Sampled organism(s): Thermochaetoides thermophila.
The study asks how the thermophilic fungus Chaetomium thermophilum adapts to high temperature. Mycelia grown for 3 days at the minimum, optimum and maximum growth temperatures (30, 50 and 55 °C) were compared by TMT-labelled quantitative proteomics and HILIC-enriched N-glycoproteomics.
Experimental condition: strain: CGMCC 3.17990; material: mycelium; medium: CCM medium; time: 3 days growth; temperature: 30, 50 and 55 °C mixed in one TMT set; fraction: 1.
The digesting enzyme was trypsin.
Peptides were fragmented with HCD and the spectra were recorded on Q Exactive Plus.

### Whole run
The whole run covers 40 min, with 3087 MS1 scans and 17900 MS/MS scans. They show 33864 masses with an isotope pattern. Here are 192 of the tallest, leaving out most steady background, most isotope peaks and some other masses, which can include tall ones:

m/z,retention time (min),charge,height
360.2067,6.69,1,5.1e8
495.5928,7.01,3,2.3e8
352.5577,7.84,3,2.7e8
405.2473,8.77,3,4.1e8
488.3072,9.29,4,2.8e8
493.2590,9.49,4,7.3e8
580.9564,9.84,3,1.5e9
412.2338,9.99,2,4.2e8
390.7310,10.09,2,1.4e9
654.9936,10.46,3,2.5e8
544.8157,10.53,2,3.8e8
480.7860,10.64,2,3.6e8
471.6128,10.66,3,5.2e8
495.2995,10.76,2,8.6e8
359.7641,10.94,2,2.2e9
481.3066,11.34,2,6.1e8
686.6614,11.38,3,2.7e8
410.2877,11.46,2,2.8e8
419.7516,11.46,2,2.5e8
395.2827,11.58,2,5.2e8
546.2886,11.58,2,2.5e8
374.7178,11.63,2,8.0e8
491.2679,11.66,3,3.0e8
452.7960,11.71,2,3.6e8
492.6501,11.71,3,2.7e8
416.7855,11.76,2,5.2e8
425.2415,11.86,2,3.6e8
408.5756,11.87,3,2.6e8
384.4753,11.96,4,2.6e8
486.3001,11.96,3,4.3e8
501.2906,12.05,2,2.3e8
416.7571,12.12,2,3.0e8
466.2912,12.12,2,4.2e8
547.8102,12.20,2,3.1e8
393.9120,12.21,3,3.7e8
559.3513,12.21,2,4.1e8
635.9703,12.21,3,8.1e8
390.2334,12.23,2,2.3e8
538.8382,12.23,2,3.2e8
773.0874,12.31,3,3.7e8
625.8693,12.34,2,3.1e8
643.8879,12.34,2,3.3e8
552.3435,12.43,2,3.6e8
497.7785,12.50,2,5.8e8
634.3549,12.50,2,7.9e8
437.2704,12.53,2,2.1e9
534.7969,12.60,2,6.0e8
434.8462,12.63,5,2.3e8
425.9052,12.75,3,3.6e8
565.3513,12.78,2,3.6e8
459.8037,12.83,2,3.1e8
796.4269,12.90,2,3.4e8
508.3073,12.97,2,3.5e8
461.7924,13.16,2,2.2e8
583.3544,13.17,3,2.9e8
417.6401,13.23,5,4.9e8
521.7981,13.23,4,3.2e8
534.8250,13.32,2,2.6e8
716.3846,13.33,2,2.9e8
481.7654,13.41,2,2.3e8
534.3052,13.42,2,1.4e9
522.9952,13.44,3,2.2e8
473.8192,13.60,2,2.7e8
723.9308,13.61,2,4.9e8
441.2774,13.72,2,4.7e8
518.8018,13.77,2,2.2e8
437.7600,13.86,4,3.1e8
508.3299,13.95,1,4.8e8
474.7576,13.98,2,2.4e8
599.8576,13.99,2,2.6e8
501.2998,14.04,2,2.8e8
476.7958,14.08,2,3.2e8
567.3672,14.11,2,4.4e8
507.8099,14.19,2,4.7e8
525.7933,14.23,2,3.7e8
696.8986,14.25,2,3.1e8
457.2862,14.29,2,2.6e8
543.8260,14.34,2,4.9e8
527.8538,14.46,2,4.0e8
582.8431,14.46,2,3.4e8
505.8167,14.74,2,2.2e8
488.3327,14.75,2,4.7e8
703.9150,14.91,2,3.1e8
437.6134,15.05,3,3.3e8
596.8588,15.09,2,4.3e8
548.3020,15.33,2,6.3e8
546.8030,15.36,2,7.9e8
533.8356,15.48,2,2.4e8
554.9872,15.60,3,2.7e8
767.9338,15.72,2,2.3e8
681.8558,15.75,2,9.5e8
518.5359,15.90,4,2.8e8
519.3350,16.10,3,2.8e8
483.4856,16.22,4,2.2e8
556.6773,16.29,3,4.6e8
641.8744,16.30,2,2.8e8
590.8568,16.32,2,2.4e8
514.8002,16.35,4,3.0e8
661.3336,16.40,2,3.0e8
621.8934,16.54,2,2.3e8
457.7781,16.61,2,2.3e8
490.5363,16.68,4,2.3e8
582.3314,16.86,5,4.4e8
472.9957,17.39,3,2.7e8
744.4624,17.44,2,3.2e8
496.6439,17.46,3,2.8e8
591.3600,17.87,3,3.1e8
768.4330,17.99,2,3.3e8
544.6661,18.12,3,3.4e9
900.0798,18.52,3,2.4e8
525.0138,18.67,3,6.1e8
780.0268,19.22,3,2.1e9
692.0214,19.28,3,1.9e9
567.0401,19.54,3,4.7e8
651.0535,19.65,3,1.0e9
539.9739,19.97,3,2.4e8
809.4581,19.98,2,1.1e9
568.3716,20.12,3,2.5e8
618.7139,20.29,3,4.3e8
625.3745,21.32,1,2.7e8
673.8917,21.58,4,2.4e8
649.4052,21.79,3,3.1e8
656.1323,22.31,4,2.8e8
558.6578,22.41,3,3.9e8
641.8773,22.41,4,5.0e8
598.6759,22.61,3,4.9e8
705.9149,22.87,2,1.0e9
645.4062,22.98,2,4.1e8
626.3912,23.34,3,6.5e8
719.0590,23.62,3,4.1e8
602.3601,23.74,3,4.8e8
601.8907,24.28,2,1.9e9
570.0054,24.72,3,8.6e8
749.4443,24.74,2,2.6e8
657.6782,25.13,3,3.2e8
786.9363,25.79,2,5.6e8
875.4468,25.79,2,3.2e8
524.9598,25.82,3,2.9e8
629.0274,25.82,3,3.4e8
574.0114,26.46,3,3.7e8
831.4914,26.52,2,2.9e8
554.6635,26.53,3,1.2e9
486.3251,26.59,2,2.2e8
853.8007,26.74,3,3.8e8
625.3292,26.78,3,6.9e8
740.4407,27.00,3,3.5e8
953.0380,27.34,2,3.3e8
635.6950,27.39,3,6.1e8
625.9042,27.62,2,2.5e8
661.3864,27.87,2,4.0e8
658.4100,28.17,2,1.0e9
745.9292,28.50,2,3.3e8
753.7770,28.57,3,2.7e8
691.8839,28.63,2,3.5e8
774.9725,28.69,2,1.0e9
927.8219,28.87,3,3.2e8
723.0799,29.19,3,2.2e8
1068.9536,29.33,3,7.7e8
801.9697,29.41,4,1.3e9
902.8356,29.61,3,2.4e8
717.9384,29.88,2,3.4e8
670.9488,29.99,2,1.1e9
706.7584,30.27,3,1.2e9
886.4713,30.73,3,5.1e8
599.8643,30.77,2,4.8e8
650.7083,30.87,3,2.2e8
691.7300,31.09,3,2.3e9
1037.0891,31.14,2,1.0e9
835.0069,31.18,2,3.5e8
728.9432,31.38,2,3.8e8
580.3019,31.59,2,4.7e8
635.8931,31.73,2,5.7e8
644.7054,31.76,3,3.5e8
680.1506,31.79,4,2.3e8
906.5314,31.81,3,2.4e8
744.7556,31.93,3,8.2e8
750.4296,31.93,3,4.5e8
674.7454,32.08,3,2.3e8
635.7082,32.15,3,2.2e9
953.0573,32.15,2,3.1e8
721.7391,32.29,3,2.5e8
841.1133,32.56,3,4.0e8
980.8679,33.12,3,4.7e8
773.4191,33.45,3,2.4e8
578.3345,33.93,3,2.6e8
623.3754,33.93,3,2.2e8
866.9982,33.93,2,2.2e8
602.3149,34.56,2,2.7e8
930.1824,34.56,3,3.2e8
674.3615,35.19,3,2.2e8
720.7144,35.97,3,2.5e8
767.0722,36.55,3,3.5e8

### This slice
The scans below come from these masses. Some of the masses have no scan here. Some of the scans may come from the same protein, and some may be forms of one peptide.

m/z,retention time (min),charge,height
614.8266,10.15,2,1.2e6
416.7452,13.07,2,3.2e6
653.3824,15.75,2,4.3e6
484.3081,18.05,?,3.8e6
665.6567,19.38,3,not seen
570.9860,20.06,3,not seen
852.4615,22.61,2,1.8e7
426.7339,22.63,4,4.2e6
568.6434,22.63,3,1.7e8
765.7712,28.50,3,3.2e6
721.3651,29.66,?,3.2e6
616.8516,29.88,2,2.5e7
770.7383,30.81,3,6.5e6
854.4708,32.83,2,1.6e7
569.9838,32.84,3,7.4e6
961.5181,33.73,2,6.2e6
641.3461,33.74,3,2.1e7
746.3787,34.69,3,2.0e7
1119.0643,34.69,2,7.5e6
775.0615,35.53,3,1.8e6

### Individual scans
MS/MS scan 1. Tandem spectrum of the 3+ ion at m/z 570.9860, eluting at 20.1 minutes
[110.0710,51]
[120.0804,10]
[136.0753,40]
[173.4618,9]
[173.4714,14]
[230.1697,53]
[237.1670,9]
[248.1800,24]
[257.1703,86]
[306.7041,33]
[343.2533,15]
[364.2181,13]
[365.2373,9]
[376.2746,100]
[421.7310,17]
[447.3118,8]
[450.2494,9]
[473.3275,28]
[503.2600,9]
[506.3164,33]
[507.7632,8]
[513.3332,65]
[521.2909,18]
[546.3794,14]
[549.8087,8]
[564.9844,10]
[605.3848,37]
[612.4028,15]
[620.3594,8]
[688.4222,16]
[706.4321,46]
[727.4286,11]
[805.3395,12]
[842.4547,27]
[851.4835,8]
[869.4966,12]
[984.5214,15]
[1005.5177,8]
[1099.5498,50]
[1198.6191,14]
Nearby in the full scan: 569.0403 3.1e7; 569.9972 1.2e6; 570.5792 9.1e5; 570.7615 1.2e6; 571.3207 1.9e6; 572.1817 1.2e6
Candidate peptides:
  [TMT6plex]-LYVTYN[Deamidated]DVHK[TMT6plex] (confidence 99%)
Explained peaks:
[110.0710,51] <imm. H>
[120.0804,10] <?>
[136.0753,40] <imm. Y>
[173.4618,9] <?>
[173.4714,14] <?>
[230.1697,53] <tag ion>
[237.1670,9] <?>
[248.1800,24] <?>
[257.1703,86] <y2 2+>
[306.7041,33] <y3 2+>
[343.2533,15] <b1>
[364.2181,13] <y4 2+>
[365.2373,9] <?>
[376.2746,100] <y1>
[421.7310,17] <y5 2+>
[447.3118,8] <?>
[450.2494,9] <?>
[473.3275,28] <?>
[503.2600,9] <y6 2+>
[506.3164,33] <b2>
[507.7632,8] <?>
[513.3332,65] <y2>
[521.2909,18] <?>
[546.3794,14] <?>
[549.8087,8] <?>
[564.9844,10] <precursor-H2O 3+>
[605.3848,37] <b3>
[612.4028,15] <y3>
[620.3594,8] <?>
[688.4222,16] <b4-H2O>
[706.4321,46] <b4>
[727.4286,11] <y4>
[805.3395,12] <?>
[842.4547,27] <y5>
[851.4835,8] <b5-H2O>
[869.4966,12] <b5>
[984.5214,15] <b6>
[1005.5177,8] <y6>
[1099.5498,50] <b7>
[1198.6191,14] <b8>

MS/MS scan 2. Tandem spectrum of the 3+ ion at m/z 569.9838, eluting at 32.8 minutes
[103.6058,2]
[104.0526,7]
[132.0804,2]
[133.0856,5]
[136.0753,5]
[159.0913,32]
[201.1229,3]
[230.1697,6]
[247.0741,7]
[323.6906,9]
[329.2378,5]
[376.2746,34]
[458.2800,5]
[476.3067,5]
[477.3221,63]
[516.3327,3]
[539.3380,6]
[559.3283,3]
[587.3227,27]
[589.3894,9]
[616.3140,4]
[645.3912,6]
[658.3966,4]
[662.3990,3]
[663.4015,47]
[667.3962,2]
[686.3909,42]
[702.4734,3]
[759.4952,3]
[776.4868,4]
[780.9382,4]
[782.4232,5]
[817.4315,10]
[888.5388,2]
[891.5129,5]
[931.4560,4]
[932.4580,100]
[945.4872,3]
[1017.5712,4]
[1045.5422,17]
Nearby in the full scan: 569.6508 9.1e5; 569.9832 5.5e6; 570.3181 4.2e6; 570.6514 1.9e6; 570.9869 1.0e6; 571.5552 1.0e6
Candidate peptides:
  [TMT6plex]-VEEVMDIWTK[TMT6plex] (confidence 99%)
Explained peaks:
[103.6058,2] <?>
[104.0526,7] <imm. M>
[132.0804,2] <?>
[133.0856,5] <?>
[136.0753,5] <?>
[159.0913,32] <imm. W>
[201.1229,3] <?>
[230.1697,6] <tag ion>
[247.0741,7] <internal MD>
[323.6906,9] <y3-NH3 2+>
[329.2378,5] <b1>
[376.2746,34] <y1>
[458.2800,5] <b2>
[476.3067,5] <?>
[477.3221,63] <y2>
[516.3327,3] <?>
[539.3380,6] <?>
[559.3283,3] <a3>
[587.3227,27] <b3>
[589.3894,9] <?>
[616.3140,4] <?>
[645.3912,6] <y3-H2O>
[658.3966,4] <a4>
[662.3990,3] <?>
[663.4015,47] <y3>
[667.3962,2] <?>
[686.3909,42] <b4>
[702.4734,3] <?>
[759.4952,3] <?>
[776.4868,4] <y4>
[780.9382,4] <?>
[782.4232,5] <?>
[817.4315,10] <b5>
[888.5388,2] <?>
[891.5129,5] <y5>
[931.4560,4] <?>
[932.4580,100] <b6>
[945.4872,3] <?>
[1017.5712,4] <?>
[1045.5422,17] <b7>

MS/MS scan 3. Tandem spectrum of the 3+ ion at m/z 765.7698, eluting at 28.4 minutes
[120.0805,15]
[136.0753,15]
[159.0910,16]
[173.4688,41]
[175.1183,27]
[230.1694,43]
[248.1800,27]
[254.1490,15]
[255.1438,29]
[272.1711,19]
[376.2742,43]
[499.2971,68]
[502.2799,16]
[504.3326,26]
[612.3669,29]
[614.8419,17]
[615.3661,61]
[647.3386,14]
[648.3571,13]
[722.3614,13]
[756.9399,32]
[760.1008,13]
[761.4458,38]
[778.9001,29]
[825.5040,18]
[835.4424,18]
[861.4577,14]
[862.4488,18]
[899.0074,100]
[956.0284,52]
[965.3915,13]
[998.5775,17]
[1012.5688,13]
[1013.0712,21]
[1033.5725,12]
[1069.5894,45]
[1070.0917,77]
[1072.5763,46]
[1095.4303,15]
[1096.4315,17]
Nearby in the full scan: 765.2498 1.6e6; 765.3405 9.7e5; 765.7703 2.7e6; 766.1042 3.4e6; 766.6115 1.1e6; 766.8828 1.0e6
Candidate peptides:
  [TMT6plex]-GGSALPLIERPITFN[Deamidated]NIPR (confidence 98%)
Explained peaks:
[120.0805,15] <imm. F>
[136.0753,15] <?>
[159.0910,16] <?>
[173.4688,41] <?>
[175.1183,27] <y1>
[230.1694,43] <tag ion>
[248.1800,27] <?>
[254.1490,15] <?>
[255.1438,29] <y2-NH3>
[272.1711,19] <y2>
[376.2742,43] <?>
[499.2971,68] <y4>
[502.2799,16] <b4>
[504.3326,26] <?>
[612.3669,29] <b10 2+>
[614.8419,17] <y10 2+>
[615.3661,61] <b5>
[647.3386,14] <?>
[648.3571,13] <?>
[722.3614,13] <?>
[756.9399,32] <?>
[760.1008,13] <precursor-NH3 3+>
[761.4458,38] <?>
[778.9001,29] <?>
[825.5040,18] <b7>
[835.4424,18] <?>
[861.4577,14] <?>
[862.4488,18] <?>
[899.0074,100] <b15 2+>
[956.0284,52] <b16 2+>
[965.3915,13] <?>
[998.5775,17] <?>
[1012.5688,13] <b17 2+>
[1013.0712,21] <b17 2+ isotope>
[1033.5725,12] <?>
[1069.5894,45] <?>
[1070.0917,77] <?>
[1072.5763,46] <y9>
[1095.4303,15] <?>
[1096.4315,17] <?>

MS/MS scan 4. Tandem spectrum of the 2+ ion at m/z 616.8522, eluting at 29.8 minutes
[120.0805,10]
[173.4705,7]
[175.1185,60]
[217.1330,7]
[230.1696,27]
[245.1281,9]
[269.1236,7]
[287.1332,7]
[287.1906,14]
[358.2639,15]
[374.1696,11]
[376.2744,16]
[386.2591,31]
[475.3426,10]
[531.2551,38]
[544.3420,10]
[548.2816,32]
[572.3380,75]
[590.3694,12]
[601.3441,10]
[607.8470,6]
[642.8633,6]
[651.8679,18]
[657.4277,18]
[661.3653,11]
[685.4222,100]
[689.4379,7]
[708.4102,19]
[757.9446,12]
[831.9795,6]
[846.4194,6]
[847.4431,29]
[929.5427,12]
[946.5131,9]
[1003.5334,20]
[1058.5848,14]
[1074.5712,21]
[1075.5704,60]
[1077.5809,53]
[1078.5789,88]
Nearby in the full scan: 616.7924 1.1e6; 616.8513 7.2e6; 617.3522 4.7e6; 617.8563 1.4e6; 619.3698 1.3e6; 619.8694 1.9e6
Candidate peptides:
  [TMT6plex]-GVWIPFER (confidence 99%)
Explained peaks:
[120.0805,10] <imm. F>
[173.4705,7] <?>
[175.1185,60] <y1>
[217.1330,7] <internal PF-CO>
[230.1696,27] <tag ion>
[245.1281,9] <internal PF>
[269.1236,7] <?>
[287.1332,7] <y2-NH3>
[287.1906,14] <b1>
[358.2639,15] <a2>
[374.1696,11] <internal PFE>
[376.2744,16] <?>
[386.2591,31] <b2>
[475.3426,10] <?>
[531.2551,38] <y4-NH3>
[544.3420,10] <a3>
[548.2816,32] <y4>
[572.3380,75] <b3>
[590.3694,12] <?>
[601.3441,10] <?>
[607.8470,6] <precursor-H2O 2+>
[642.8633,6] <?>
[651.8679,18] <?>
[657.4277,18] <a4>
[661.3653,11] <y5>
[685.4222,100] <b4>
[689.4379,7] <?>
[708.4102,19] <?>
[757.9446,12] <?>
[831.9795,6] <?>
[846.4194,6] <?>
[847.4431,29] <y6>
[929.5427,12] <b6>
[946.5131,9] <y7>
[1003.5334,20] <?>
[1058.5848,14] <b7>
[1074.5712,21] <?>
[1075.5704,60] <?>
[1077.5809,53] <?>
[1078.5789,88] <?>

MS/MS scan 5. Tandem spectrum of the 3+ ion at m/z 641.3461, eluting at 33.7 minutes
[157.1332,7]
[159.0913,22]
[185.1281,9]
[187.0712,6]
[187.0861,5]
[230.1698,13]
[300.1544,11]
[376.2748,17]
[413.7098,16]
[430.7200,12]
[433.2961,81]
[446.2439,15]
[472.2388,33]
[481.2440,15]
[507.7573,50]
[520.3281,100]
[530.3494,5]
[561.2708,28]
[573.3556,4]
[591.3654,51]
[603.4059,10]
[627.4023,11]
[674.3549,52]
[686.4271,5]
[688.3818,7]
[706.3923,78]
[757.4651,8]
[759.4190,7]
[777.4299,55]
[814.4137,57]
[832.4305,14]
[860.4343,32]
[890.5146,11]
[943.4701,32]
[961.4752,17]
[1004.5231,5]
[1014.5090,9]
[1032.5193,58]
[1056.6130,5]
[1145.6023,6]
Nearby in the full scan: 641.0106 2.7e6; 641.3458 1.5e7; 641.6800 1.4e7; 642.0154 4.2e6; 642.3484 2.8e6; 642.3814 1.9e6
Candidate peptides:
  [TMT6plex]-TN[Deamidated]DLWTALADASGK[TMT6plex] (confidence 98%)
Explained peaks:
[157.1332,7] <internal AL-CO>
[159.0913,22] <imm. W>
[185.1281,9] <internal AL>
[187.0712,6] <internal AD>
[187.0861,5] <?>
[230.1698,13] <tag ion>
[300.1544,11] <internal LAD>
[376.2748,17] <y1>
[413.7098,16] <?>
[430.7200,12] <?>
[433.2961,81] <y2>
[446.2439,15] <b2>
[472.2388,33] <?>
[481.2440,15] <?>
[507.7573,50] <?>
[520.3281,100] <y3>
[530.3494,5] <?>
[561.2708,28] <b3>
[573.3556,4] <y4-H2O>
[591.3654,51] <y4>
[603.4059,10] <?>
[627.4023,11] <?>
[674.3549,52] <b4>
[686.4271,5] <?>
[688.3818,7] <y5-H2O>
[706.3923,78] <y5>
[757.4651,8] <?>
[759.4190,7] <y6-H2O>
[777.4299,55] <y6>
[814.4137,57] <?>
[832.4305,14] <?>
[860.4343,32] <b5>
[890.5146,11] <y7>
[943.4701,32] <b6-H2O>
[961.4752,17] <b6>
[1004.5231,5] <a7>
[1014.5090,9] <b7-H2O>
[1032.5193,58] <b7>
[1056.6130,5] <?>
[1145.6023,6] <b8>

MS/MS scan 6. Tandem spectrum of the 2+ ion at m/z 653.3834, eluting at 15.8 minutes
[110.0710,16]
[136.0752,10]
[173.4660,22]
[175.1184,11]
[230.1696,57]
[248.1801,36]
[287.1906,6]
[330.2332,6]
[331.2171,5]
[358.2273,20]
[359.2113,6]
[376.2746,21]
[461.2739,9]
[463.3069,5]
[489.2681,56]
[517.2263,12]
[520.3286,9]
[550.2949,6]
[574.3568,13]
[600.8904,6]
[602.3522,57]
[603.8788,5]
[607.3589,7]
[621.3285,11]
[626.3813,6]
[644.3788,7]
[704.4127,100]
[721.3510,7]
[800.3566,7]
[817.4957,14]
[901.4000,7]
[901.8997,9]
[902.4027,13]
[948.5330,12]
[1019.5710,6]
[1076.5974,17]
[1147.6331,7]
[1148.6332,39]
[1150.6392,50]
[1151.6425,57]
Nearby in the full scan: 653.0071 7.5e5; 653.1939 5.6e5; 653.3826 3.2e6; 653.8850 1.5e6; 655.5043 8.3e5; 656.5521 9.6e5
Candidate peptides:
  [TMT6plex]-GAMLPSGSK[TMT6plex] (confidence 99%)
Explained peaks:
[110.0710,16] <?>
[136.0752,10] <?>
[173.4660,22] <?>
[175.1184,11] <?>
[230.1696,57] <tag ion>
[248.1801,36] <?>
[287.1906,6] <b1>
[330.2332,6] <a2>
[331.2171,5] <?>
[358.2273,20] <b2>
[359.2113,6] <?>
[376.2746,21] <y1>
[461.2739,9] <a3>
[463.3069,5] <y2>
[489.2681,56] <b3>
[517.2263,12] <?>
[520.3286,9] <y3>
[550.2949,6] <?>
[574.3568,13] <a4>
[600.8904,6] <?>
[602.3522,57] <b4>
[603.8788,5] <?>
[607.3589,7] <y4>
[621.3285,11] <?>
[626.3813,6] <?>
[644.3788,7] <precursor-H2O 2+>
[704.4127,100] <y5>
[721.3510,7] <?>
[800.3566,7] <?>
[817.4957,14] <y6>
[901.4000,7] <?>
[901.8997,9] <?>
[902.4027,13] <?>
[948.5330,12] <y7>
[1019.5710,6] <y8>
[1076.5974,17] <?>
[1147.6331,7] <?>
[1148.6332,39] <?>
[1150.6392,50] <?>
[1151.6425,57] <?>

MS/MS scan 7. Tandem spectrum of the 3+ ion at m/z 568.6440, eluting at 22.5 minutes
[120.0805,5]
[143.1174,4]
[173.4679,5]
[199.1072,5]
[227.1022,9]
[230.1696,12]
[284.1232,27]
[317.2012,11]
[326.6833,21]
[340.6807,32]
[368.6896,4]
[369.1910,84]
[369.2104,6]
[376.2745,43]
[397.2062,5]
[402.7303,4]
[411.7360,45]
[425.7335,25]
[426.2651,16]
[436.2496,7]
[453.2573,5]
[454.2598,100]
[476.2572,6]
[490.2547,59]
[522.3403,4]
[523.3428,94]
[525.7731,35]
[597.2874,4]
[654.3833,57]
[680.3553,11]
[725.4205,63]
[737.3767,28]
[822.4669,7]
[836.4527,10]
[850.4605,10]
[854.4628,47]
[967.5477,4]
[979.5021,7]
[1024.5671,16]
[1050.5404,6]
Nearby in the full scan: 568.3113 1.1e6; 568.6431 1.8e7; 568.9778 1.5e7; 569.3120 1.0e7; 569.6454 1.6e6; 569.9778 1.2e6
Candidate peptides:
  [TMT6plex]-SHPEGIEAMFK[TMT6plex] (confidence 99%)
Explained peaks:
[120.0805,5] <imm. F>
[143.1174,4] <?>
[173.4679,5] <?>
[199.1072,5] <internal PE-CO>
[227.1022,9] <internal PE>
[230.1696,12] <tag ion>
[284.1232,27] <internal PEG>
[317.2012,11] <b1>
[326.6833,21] <?>
[340.6807,32] <b4 2+>
[368.6896,4] <?>
[369.1910,84] <b5 2+>
[369.2104,6] <?>
[376.2745,43] <y1>
[397.2062,5] <internal PEGI>
[402.7303,4] <?>
[411.7360,45] <?>
[425.7335,25] <b6 2+>
[426.2651,16] <a2>
[436.2496,7] <b2-H2O>
[453.2573,5] <?>
[454.2598,100] <b2>
[476.2572,6] <?>
[490.2547,59] <b7 2+>
[522.3403,4] <?>
[523.3428,94] <y2>
[525.7731,35] <b8 2+>
[597.2874,4] <internal PEGIEA>
[654.3833,57] <y3>
[680.3553,11] <b4>
[725.4205,63] <y4>
[737.3767,28] <b5>
[822.4669,7] <a6>
[836.4527,10] <y5-H2O>
[850.4605,10] <b6>
[854.4628,47] <y5>
[967.5477,4] <y6>
[979.5021,7] <b7>
[1024.5671,16] <y7>
[1050.5404,6] <b8>

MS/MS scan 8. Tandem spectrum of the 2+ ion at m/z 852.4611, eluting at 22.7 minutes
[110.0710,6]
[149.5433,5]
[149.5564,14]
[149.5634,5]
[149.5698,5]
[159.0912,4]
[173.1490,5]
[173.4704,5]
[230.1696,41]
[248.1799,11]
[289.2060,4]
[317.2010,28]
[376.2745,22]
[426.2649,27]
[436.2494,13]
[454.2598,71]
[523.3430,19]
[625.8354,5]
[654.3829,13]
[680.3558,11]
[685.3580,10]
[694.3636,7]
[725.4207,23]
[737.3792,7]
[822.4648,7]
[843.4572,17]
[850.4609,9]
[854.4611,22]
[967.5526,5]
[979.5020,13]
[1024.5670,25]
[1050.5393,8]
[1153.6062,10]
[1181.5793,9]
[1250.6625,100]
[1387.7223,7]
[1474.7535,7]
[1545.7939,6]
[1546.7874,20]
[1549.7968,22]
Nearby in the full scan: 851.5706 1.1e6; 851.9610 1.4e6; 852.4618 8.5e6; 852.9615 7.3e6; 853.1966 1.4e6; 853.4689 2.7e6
Same neutral mass as scan 7, in a different charge state and at about the same time. Shared peaks include scan 7's b8, y1, y2, y3, y4, y5, y6 and y7.
Candidate peptides:
  [TMT6plex]-SHPEGIEAMFK[TMT6plex] (confidence 99%)
Explained peaks:
[110.0710,6] <imm. H>
[149.5433,5] <?>
[149.5564,14] <?>
[149.5634,5] <?>
[149.5698,5] <?>
[159.0912,4] <?>
[173.1490,5] <?>
[173.4704,5] <?>
[230.1696,41] <tag ion>
[248.1799,11] <?>
[289.2060,4] <a1>
[317.2010,28] <b1>
[376.2745,22] <y1>
[426.2649,27] <a2>
[436.2494,13] <b2-H2O>
[454.2598,71] <b2>
[523.3430,19] <y2>
[625.8354,5] <y9 2+>
[654.3829,13] <y3>
[680.3558,11] <b4>
[685.3580,10] <y10-H2O 2+>
[694.3636,7] <y10 2+>
[725.4207,23] <y4>
[737.3792,7] <b5>
[822.4648,7] <a6>
[843.4572,17] <precursor-H2O 2+>
[850.4609,9] <b6>
[854.4611,22] <y5>
[967.5526,5] <y6>
[979.5020,13] <b7>
[1024.5670,25] <y7>
[1050.5393,8] <b8>
[1153.6062,10] <y8>
[1181.5793,9] <b9>
[1250.6625,100] <y9>
[1387.7223,7] <y10>
[1474.7535,7] <?>
[1545.7939,6] <?>
[1546.7874,20] <?>
[1549.7968,22] <?>

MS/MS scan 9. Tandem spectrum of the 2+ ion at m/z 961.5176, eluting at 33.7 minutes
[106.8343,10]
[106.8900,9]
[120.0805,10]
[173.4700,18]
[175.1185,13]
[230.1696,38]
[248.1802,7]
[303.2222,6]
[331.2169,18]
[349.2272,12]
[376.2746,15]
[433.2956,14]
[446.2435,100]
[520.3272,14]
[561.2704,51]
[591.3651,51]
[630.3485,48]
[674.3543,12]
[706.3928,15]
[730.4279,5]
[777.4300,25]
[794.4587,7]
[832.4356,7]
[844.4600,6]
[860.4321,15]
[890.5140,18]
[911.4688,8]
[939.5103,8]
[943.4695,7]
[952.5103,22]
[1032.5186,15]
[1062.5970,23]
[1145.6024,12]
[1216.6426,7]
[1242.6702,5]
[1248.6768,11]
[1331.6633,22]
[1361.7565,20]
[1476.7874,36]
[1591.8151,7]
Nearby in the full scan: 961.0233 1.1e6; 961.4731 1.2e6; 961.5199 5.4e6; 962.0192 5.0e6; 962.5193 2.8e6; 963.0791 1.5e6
The same neutral mass as scan 5, at another charge and at about the same time. The peaks in common include scan 5's b8, y1, y2, y3, y4, y5, y6 and y7.
Candidate peptides:
  [TMT6plex]-TN[Deamidated]DLWTALADASGK[TMT6plex] (confidence 99%)
Explained peaks:
[106.8343,10] <?>
[106.8900,9] <?>
[120.0805,10] <?>
[173.4700,18] <?>
[175.1185,13] <?>
[230.1696,38] <tag ion>
[248.1802,7] <?>
[303.2222,6] <a1>
[331.2169,18] <b1>
[349.2272,12] <?>
[376.2746,15] <y1>
[433.2956,14] <y2>
[446.2435,100] <b2>
[520.3272,14] <y3>
[561.2704,51] <b3>
[591.3651,51] <y4>
[630.3485,48] <?>
[674.3543,12] <b4>
[706.3928,15] <y5>
[730.4279,5] <?>
[777.4300,25] <y6>
[794.4587,7] <?>
[832.4356,7] <a5>
[844.4600,6] <?>
[860.4321,15] <b5>
[890.5140,18] <y7>
[911.4688,8] <?>
[939.5103,8] <?>
[943.4695,7] <b6-H2O>
[952.5103,22] <precursor-H2O 2+>
[1032.5186,15] <b7>
[1062.5970,23] <y9>
[1145.6024,12] <b8>
[1216.6426,7] <b9>
[1242.6702,5] <?>
[1248.6768,11] <y10>
[1331.6633,22] <b10>
[1361.7565,20] <y11>
[1476.7874,36] <y12>
[1591.8151,7] <y13>

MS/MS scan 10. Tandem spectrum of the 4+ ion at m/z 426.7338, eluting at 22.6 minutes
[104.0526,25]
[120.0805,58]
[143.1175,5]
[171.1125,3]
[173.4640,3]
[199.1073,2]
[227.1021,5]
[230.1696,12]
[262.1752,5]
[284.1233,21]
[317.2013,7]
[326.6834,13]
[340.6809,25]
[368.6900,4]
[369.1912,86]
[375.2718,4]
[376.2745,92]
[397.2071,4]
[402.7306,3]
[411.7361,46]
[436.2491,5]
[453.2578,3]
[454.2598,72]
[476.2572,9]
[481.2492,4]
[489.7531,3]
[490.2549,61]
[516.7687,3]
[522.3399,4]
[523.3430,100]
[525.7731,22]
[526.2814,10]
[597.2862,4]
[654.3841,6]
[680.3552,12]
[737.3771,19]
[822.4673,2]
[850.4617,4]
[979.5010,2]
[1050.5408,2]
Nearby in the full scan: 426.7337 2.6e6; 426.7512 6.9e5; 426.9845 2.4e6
Same neutral mass as scan 8, at another charge and at about the same time. Shared peaks include scan 8's b4, b5, b6, b7, b8, y1, y2 and y3.
Candidate peptides:
  [TMT6plex]-SHPEGIEAMFK[TMT6plex] (confidence 99%)
Explained peaks:
[104.0526,25] <imm. M>
[120.0805,58] <imm. F>
[143.1175,5] <internal GI-CO>
[171.1125,3] <internal GI>
[173.4640,3] <?>
[199.1073,2] <internal PE-CO>
[227.1021,5] <internal PE>
[230.1696,12] <tag ion>
[262.1752,5] <y2 2+>
[284.1233,21] <internal PEG>
[317.2013,7] <b1>
[326.6834,13] <?>
[340.6809,25] <b4 2+>
[368.6900,4] <?>
[369.1912,86] <b5 2+>
[375.2718,4] <?>
[376.2745,92] <y1>
[397.2071,4] <internal PEGI>
[402.7306,3] <?>
[411.7361,46] <?>
[436.2491,5] <b2-H2O>
[453.2578,3] <?>
[454.2598,72] <b2>
[476.2572,9] <?>
[481.2492,4] <b7-H2O 2+>
[489.7531,3] <?>
[490.2549,61] <b7 2+>
[516.7687,3] <b8-H2O 2+>
[522.3399,4] <?>
[523.3430,100] <y2>
[525.7731,22] <b8 2+>
[526.2814,10] <?>
[597.2862,4] <internal PEGIEA>
[654.3841,6] <y3>
[680.3552,12] <b4>
[737.3771,19] <b5>
[822.4673,2] <a6>
[850.4617,4] <b6>
[979.5010,2] <b7>
[1050.5408,2] <b8>

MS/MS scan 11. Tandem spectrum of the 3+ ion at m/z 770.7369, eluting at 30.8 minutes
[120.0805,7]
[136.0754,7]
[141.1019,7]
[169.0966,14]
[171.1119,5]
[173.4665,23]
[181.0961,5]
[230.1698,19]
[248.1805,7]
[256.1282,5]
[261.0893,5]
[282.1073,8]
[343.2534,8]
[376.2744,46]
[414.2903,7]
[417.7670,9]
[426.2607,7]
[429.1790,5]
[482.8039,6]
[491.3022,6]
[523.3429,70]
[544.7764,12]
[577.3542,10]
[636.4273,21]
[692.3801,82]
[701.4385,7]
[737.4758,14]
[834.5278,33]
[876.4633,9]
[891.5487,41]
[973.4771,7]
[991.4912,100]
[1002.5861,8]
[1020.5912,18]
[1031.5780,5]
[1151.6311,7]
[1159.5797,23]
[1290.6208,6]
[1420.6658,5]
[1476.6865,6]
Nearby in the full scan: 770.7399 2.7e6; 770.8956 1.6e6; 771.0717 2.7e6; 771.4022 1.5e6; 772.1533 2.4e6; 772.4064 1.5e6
Candidate peptides:
  [TMT6plex]-LAYDPSDPAMEGPTLFK[TMT6plex] (confidence 99%)
Explained peaks:
[120.0805,7] <imm. F>
[136.0754,7] <imm. Y>
[141.1019,7] <internal PA-CO>
[169.0966,14] <internal PA>
[171.1119,5] <?>
[173.4665,23] <?>
[181.0961,5] <?>
[230.1698,19] <tag ion>
[248.1805,7] <?>
[256.1282,5] <internal GPT>
[261.0893,5] <internal ME>
[282.1073,8] <?>
[343.2534,8] <b1>
[376.2744,46] <y1>
[414.2903,7] <b2>
[417.7670,9] <y5 2+>
[426.2607,7] <?>
[429.1790,5] <internal PAME>
[482.8039,6] <?>
[491.3022,6] <?>
[523.3429,70] <y2>
[544.7764,12] <?>
[577.3542,10] <b3>
[636.4273,21] <y3>
[692.3801,82] <b4>
[701.4385,7] <?>
[737.4758,14] <y4>
[834.5278,33] <y5>
[876.4633,9] <b6>
[891.5487,41] <y6>
[973.4771,7] <b7-H2O>
[991.4912,100] <b7>
[1002.5861,8] <y7-H2O>
[1020.5912,18] <y7>
[1031.5780,5] <?>
[1151.6311,7] <y8>
[1159.5797,23] <b9>
[1290.6208,6] <b10>
[1420.6658,5] <?>
[1476.6865,6] <b12>

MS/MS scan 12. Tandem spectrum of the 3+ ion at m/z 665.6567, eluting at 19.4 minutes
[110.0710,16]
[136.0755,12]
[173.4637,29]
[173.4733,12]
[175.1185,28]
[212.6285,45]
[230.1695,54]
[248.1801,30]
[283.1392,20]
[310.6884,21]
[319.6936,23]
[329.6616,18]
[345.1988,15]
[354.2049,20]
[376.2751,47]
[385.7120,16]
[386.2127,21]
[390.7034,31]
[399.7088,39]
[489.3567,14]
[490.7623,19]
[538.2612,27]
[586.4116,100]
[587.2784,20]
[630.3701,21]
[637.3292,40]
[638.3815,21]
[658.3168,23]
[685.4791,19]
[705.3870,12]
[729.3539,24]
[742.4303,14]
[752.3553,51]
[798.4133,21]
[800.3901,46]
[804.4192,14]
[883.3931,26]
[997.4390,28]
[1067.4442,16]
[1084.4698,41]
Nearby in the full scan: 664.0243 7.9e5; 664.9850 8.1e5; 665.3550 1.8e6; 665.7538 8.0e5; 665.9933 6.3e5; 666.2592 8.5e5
Candidate peptides:
  [TMT6plex]-H[Carbamidomethyl]LTC[Carbamidomethyl]LSNMDVAYER (confidence 90%)
Explained peaks:
[110.0710,16] <imm. H>
[136.0755,12] <imm. Y>
[173.4637,29] <?>
[173.4733,12] <?>
[175.1185,28] <y1>
[212.6285,45] <b1 2+>
[230.1695,54] <tag ion>
[248.1801,30] <?>
[283.1392,20] <?>
[310.6884,21] <b3-H2O 2+>
[319.6936,23] <b3 2+>
[329.6616,18] <?>
[345.1988,15] <?>
[354.2049,20] <?>
[376.2751,47] <?>
[385.7120,16] <?>
[386.2127,21] <?>
[390.7034,31] <b4-H2O 2+>
[399.7088,39] <b4 2+>
[489.3567,14] <?>
[490.7623,19] <b6-H2O 2+>
[538.2612,27] <y4>
[586.4116,100] <?>
[587.2784,20] <?>
[630.3701,21] <?>
[637.3292,40] <y5>
[638.3815,21] <b3>
[658.3168,23] <?>
[685.4791,19] <?>
[705.3870,12] <?>
[729.3539,24] <b10 2+>
[742.4303,14] <?>
[752.3553,51] <y6>
[798.4133,21] <b4>
[800.3901,46] <?>
[804.4192,14] <?>
[883.3931,26] <y7>
[997.4390,28] <y8>
[1067.4442,16] <y9-NH3>
[1084.4698,41] <y9>

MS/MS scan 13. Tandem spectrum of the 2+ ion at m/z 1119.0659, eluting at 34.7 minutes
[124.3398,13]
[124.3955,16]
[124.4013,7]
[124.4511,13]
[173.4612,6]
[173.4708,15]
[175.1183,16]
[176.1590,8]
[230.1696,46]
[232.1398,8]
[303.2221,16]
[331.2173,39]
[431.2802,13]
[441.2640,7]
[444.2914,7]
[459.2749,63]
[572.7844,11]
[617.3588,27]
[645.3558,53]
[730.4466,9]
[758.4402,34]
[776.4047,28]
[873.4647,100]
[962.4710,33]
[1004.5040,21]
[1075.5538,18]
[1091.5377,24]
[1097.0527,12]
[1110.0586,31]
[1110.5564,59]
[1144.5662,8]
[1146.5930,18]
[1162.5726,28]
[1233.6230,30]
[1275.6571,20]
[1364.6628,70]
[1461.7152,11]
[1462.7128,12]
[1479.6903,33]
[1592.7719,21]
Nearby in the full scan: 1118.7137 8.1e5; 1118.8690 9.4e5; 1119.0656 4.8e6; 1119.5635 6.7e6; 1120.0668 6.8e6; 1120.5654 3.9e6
Candidate peptides:
  [TMT6plex]-TQWLDMSALGEMSNLVGR (confidence 99%)
Explained peaks:
[124.3398,13] <?>
[124.3955,16] <?>
[124.4013,7] <?>
[124.4511,13] <?>
[173.4612,6] <?>
[173.4708,15] <?>
[175.1183,16] <y1>
[176.1590,8] <?>
[230.1696,46] <tag ion>
[232.1398,8] <y2>
[303.2221,16] <a1>
[331.2173,39] <b1>
[431.2802,13] <a2>
[441.2640,7] <b2-H2O>
[444.2914,7] <y4>
[459.2749,63] <b2>
[572.7844,11] <?>
[617.3588,27] <a3>
[645.3558,53] <b3>
[730.4466,9] <a4>
[758.4402,34] <b4>
[776.4047,28] <y7>
[873.4647,100] <b5>
[962.4710,33] <y9>
[1004.5040,21] <b6>
[1075.5538,18] <y10>
[1091.5377,24] <b7>
[1097.0527,12] <?>
[1110.0586,31] <precursor-H2O 2+>
[1110.5564,59] <precursor-NH3 2+>
[1144.5662,8] <b8-H2O>
[1146.5930,18] <y11>
[1162.5726,28] <b8>
[1233.6230,30] <y12>
[1275.6571,20] <b9>
[1364.6628,70] <y13>
[1461.7152,11] <b11>
[1462.7128,12] <b11 isotope>
[1479.6903,33] <y14>
[1592.7719,21] <b12>

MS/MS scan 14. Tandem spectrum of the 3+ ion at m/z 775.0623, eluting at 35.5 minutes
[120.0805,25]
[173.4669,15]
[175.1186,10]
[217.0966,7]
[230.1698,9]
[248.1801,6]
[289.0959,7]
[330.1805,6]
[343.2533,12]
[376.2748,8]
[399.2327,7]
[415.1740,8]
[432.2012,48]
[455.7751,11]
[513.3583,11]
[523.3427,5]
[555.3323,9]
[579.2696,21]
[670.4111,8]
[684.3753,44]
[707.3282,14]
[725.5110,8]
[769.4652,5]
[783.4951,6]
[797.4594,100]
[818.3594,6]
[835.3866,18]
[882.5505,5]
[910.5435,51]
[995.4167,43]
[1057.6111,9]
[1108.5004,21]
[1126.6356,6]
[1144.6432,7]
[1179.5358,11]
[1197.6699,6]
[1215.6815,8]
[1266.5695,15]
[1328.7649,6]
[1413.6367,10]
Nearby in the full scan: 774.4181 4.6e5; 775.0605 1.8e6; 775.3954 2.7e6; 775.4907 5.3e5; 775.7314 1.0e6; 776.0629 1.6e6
Candidate peptides:
  [TMT6plex]-LPDELIFSALC[Carbamidomethyl]QQFPC[Carbamidomethyl]R (confidence 99%)
Explained peaks:
[120.0805,25] <imm. F>
[173.4669,15] <?>
[175.1186,10] <y1>
[217.0966,7] <?>
[230.1698,9] <tag ion>
[248.1801,6] <?>
[289.0959,7] <internal C[Carbamidomethyl]Q>
[330.1805,6] <?>
[343.2533,12] <b1>
[376.2748,8] <?>
[399.2327,7] <?>
[415.1740,8] <y3-NH3>
[432.2012,48] <y3>
[455.7751,11] <?>
[513.3583,11] <?>
[523.3427,5] <?>
[555.3323,9] <b3>
[579.2696,21] <y4>
[670.4111,8] <?>
[684.3753,44] <b4>
[707.3282,14] <y5>
[725.5110,8] <?>
[769.4652,5] <a5>
[783.4951,6] <?>
[797.4594,100] <b5>
[818.3594,6] <y6-NH3>
[835.3866,18] <y6>
[882.5505,5] <a6>
[910.5435,51] <b6>
[995.4167,43] <y7>
[1057.6111,9] <b7>
[1108.5004,21] <y8>
[1126.6356,6] <b8-H2O>
[1144.6432,7] <b8>
[1179.5358,11] <y9>
[1197.6699,6] <b9-H2O>
[1215.6815,8] <b9>
[1266.5695,15] <y10>
[1328.7649,6] <b10>
[1413.6367,10] <y11>

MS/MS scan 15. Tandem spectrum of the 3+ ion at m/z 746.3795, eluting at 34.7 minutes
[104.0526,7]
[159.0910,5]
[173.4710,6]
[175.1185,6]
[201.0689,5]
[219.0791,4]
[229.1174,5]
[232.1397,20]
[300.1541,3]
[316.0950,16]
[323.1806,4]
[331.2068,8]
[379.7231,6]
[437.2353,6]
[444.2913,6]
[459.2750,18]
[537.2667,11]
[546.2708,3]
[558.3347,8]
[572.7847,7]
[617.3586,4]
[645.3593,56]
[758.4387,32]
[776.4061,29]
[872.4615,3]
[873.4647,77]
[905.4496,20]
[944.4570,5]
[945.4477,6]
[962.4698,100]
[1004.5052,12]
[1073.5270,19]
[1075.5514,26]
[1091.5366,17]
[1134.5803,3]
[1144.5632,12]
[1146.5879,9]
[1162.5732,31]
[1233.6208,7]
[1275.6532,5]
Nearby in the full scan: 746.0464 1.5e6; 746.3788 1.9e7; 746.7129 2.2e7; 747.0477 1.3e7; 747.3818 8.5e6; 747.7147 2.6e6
Same neutral mass as scan 13, in a different charge state and at about the same time. Recurring here: that scan's y1, y2, y4, y7, y9, y10, y11 and y12.
Candidate peptides:
  [TMT6plex]-TQWLDMSALGEMSNLVGR (confidence 98%)
Explained peaks:
[104.0526,7] <imm. M>
[159.0910,5] <imm. W>
[173.4710,6] <?>
[175.1185,6] <y1>
[201.0689,5] <internal MS-H2O>
[219.0791,4] <internal MS>
[229.1174,5] <internal LD>
[232.1397,20] <y2>
[300.1541,3] <internal LGE>
[316.0950,16] <?>
[323.1806,4] <?>
[331.2068,8] <y3>
[379.7231,6] <?>
[437.2353,6] <?>
[444.2913,6] <y4>
[459.2750,18] <b2>
[537.2667,11] <?>
[546.2708,3] <?>
[558.3347,8] <y5>
[572.7847,7] <?>
[617.3586,4] <a3>
[645.3593,56] <b3>
[758.4387,32] <b4>
[776.4061,29] <y7>
[872.4615,3] <?>
[873.4647,77] <b5>
[905.4496,20] <y8>
[944.4570,5] <y9-H2O>
[945.4477,6] <y9-NH3>
[962.4698,100] <y9>
[1004.5052,12] <b6>
[1073.5270,19] <b7-H2O>
[1075.5514,26] <y10>
[1091.5366,17] <b7>
[1134.5803,3] <a8>
[1144.5632,12] <b8-H2O>
[1146.5879,9] <y11>
[1162.5732,31] <b8>
[1233.6208,7] <y12>
[1275.6532,5] <b9>

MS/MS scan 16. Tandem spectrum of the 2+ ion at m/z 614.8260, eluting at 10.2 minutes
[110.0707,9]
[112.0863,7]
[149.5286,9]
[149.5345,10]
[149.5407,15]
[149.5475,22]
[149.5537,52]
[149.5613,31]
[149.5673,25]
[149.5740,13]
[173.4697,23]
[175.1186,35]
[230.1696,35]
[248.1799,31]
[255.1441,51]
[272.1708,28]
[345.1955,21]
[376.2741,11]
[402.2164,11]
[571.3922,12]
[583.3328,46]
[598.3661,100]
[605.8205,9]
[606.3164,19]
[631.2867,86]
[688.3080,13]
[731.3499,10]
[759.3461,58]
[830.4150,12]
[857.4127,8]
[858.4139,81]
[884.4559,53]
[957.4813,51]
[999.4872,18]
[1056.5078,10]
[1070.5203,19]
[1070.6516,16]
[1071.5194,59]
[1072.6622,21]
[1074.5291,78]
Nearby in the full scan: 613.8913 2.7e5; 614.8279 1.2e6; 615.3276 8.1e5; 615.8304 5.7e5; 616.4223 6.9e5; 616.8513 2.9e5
Candidate peptides:
  [TMT6plex]-DGNDGAVVPR (confidence 99%)
Explained peaks:
[110.0707,9] <?>
[112.0863,7] <imm. R-NH3>
[149.5286,9] <?>
[149.5345,10] <?>
[149.5407,15] <?>
[149.5475,22] <?>
[149.5537,52] <?>
[149.5613,31] <?>
[149.5673,25] <?>
[149.5740,13] <?>
[173.4697,23] <?>
[175.1186,35] <y1>
[230.1696,35] <tag ion>
[248.1799,31] <?>
[255.1441,51] <y2-NH3>
[272.1708,28] <y2>
[345.1955,21] <b1>
[376.2741,11] <?>
[402.2164,11] <b2>
[571.3922,12] <?>
[583.3328,46] <?>
[598.3661,100] <y6>
[605.8205,9] <precursor-H2O 2+>
[606.3164,19] <precursor-NH3 2+>
[631.2867,86] <b4>
[688.3080,13] <b5>
[731.3499,10] <a6>
[759.3461,58] <b6>
[830.4150,12] <a7>
[857.4127,8] <?>
[858.4139,81] <b7>
[884.4559,53] <y9>
[957.4813,51] <b8>
[999.4872,18] <?>
[1056.5078,10] <?>
[1070.5203,19] <?>
[1070.6516,16] <?>
[1071.5194,59] <?>
[1072.6622,21] <?>
[1074.5291,78] <?>

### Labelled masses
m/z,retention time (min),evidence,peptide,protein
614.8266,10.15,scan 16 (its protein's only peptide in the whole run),[TMT6plex]-DGNDGAVVPR,Cell division control protein (G0SAM6) (rests on one peptide)
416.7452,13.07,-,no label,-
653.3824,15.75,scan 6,[TMT6plex]-GAMLPSGSK[TMT6plex],"Endo-1,5-alpha-L-arabinanase A (G0S3F7)"
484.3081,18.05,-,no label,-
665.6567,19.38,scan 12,[TMT6plex]-H[Carbamidomethyl]LTC[Carbamidomethyl]LSNMDVAYER,Aminopeptidase (G0SGR7)
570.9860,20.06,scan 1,[TMT6plex]-LYVTYN[Deamidated]DVHK[TMT6plex],Xanthine phosphoribosyltransferase-like protein (G0S983)
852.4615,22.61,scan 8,[TMT6plex]-SHPEGIEAMFK[TMT6plex],Aminopeptidase (G0SGR7)
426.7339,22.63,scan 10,[TMT6plex]-SHPEGIEAMFK[TMT6plex],Aminopeptidase (G0SGR7)
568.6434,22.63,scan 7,[TMT6plex]-SHPEGIEAMFK[TMT6plex],Aminopeptidase (G0SGR7)
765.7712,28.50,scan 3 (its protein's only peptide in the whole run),[TMT6plex]-GGSALPLIERPITFN[Deamidated]NIPR,Mitochondrial ribosomal protein l7-like protein (G0SE17) (rests on one peptide)
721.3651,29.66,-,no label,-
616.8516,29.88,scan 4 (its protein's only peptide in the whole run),[TMT6plex]-GVWIPFER,HTH APSES-type domain-containing protein (G0SDE3) (rests on one peptide)
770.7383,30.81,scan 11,[TMT6plex]-LAYDPSDPAMEGPTLFK[TMT6plex],"Endo-1,5-alpha-L-arabinanase A (G0S3F7)"
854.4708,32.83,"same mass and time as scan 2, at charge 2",[TMT6plex]-VEEVMDIWTK[TMT6plex],Aminopeptidase (G0SGR7)
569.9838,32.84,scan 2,[TMT6plex]-VEEVMDIWTK[TMT6plex],Aminopeptidase (G0SGR7)
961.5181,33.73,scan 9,[TMT6plex]-TN[Deamidated]DLWTALADASGK[TMT6plex],Aminopeptidase (G0SGR7)
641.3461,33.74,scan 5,[TMT6plex]-TN[Deamidated]DLWTALADASGK[TMT6plex],Aminopeptidase (G0SGR7)
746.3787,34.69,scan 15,[TMT6plex]-TQWLDMSALGEMSNLVGR,Xanthine phosphoribosyltransferase-like protein (G0S983)
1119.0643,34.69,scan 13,[TMT6plex]-TQWLDMSALGEMSNLVGR,Xanthine phosphoribosyltransferase-like protein (G0S983)
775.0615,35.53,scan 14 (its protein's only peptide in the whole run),[TMT6plex]-LPDELIFSALC[Carbamidomethyl]QQFPC[Carbamidomethyl]R,Uncharacterized protein (G0RYD1) (rests on one peptide)

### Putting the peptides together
- Scans 1, 13 and 15: 2 peptides of Xanthine phosphoribosyltransferase-like protein (CTHT_0044900, G0S983, Chaetomium thermophilum). These scans cover residues 5-14 and 89-106 of its 208 residues.
- Scans 2, 5, 7, 8, 9, 10 and 12: 4 peptides of Aminopeptidase (CTHT_0067310, G0SGR7, Chaetomium thermophilum). These scans cover residues 178-191, 447-460, 462-471 and 787-797 of its 885 residues.
- Scans 6 and 11: 2 peptides of Endo-1,5-alpha-L-arabinanase A (CTHT_0020850, G0S3F7, Chaetomium thermophilum). These scans cover residues 525-533 and 644-660 of its 775 residues.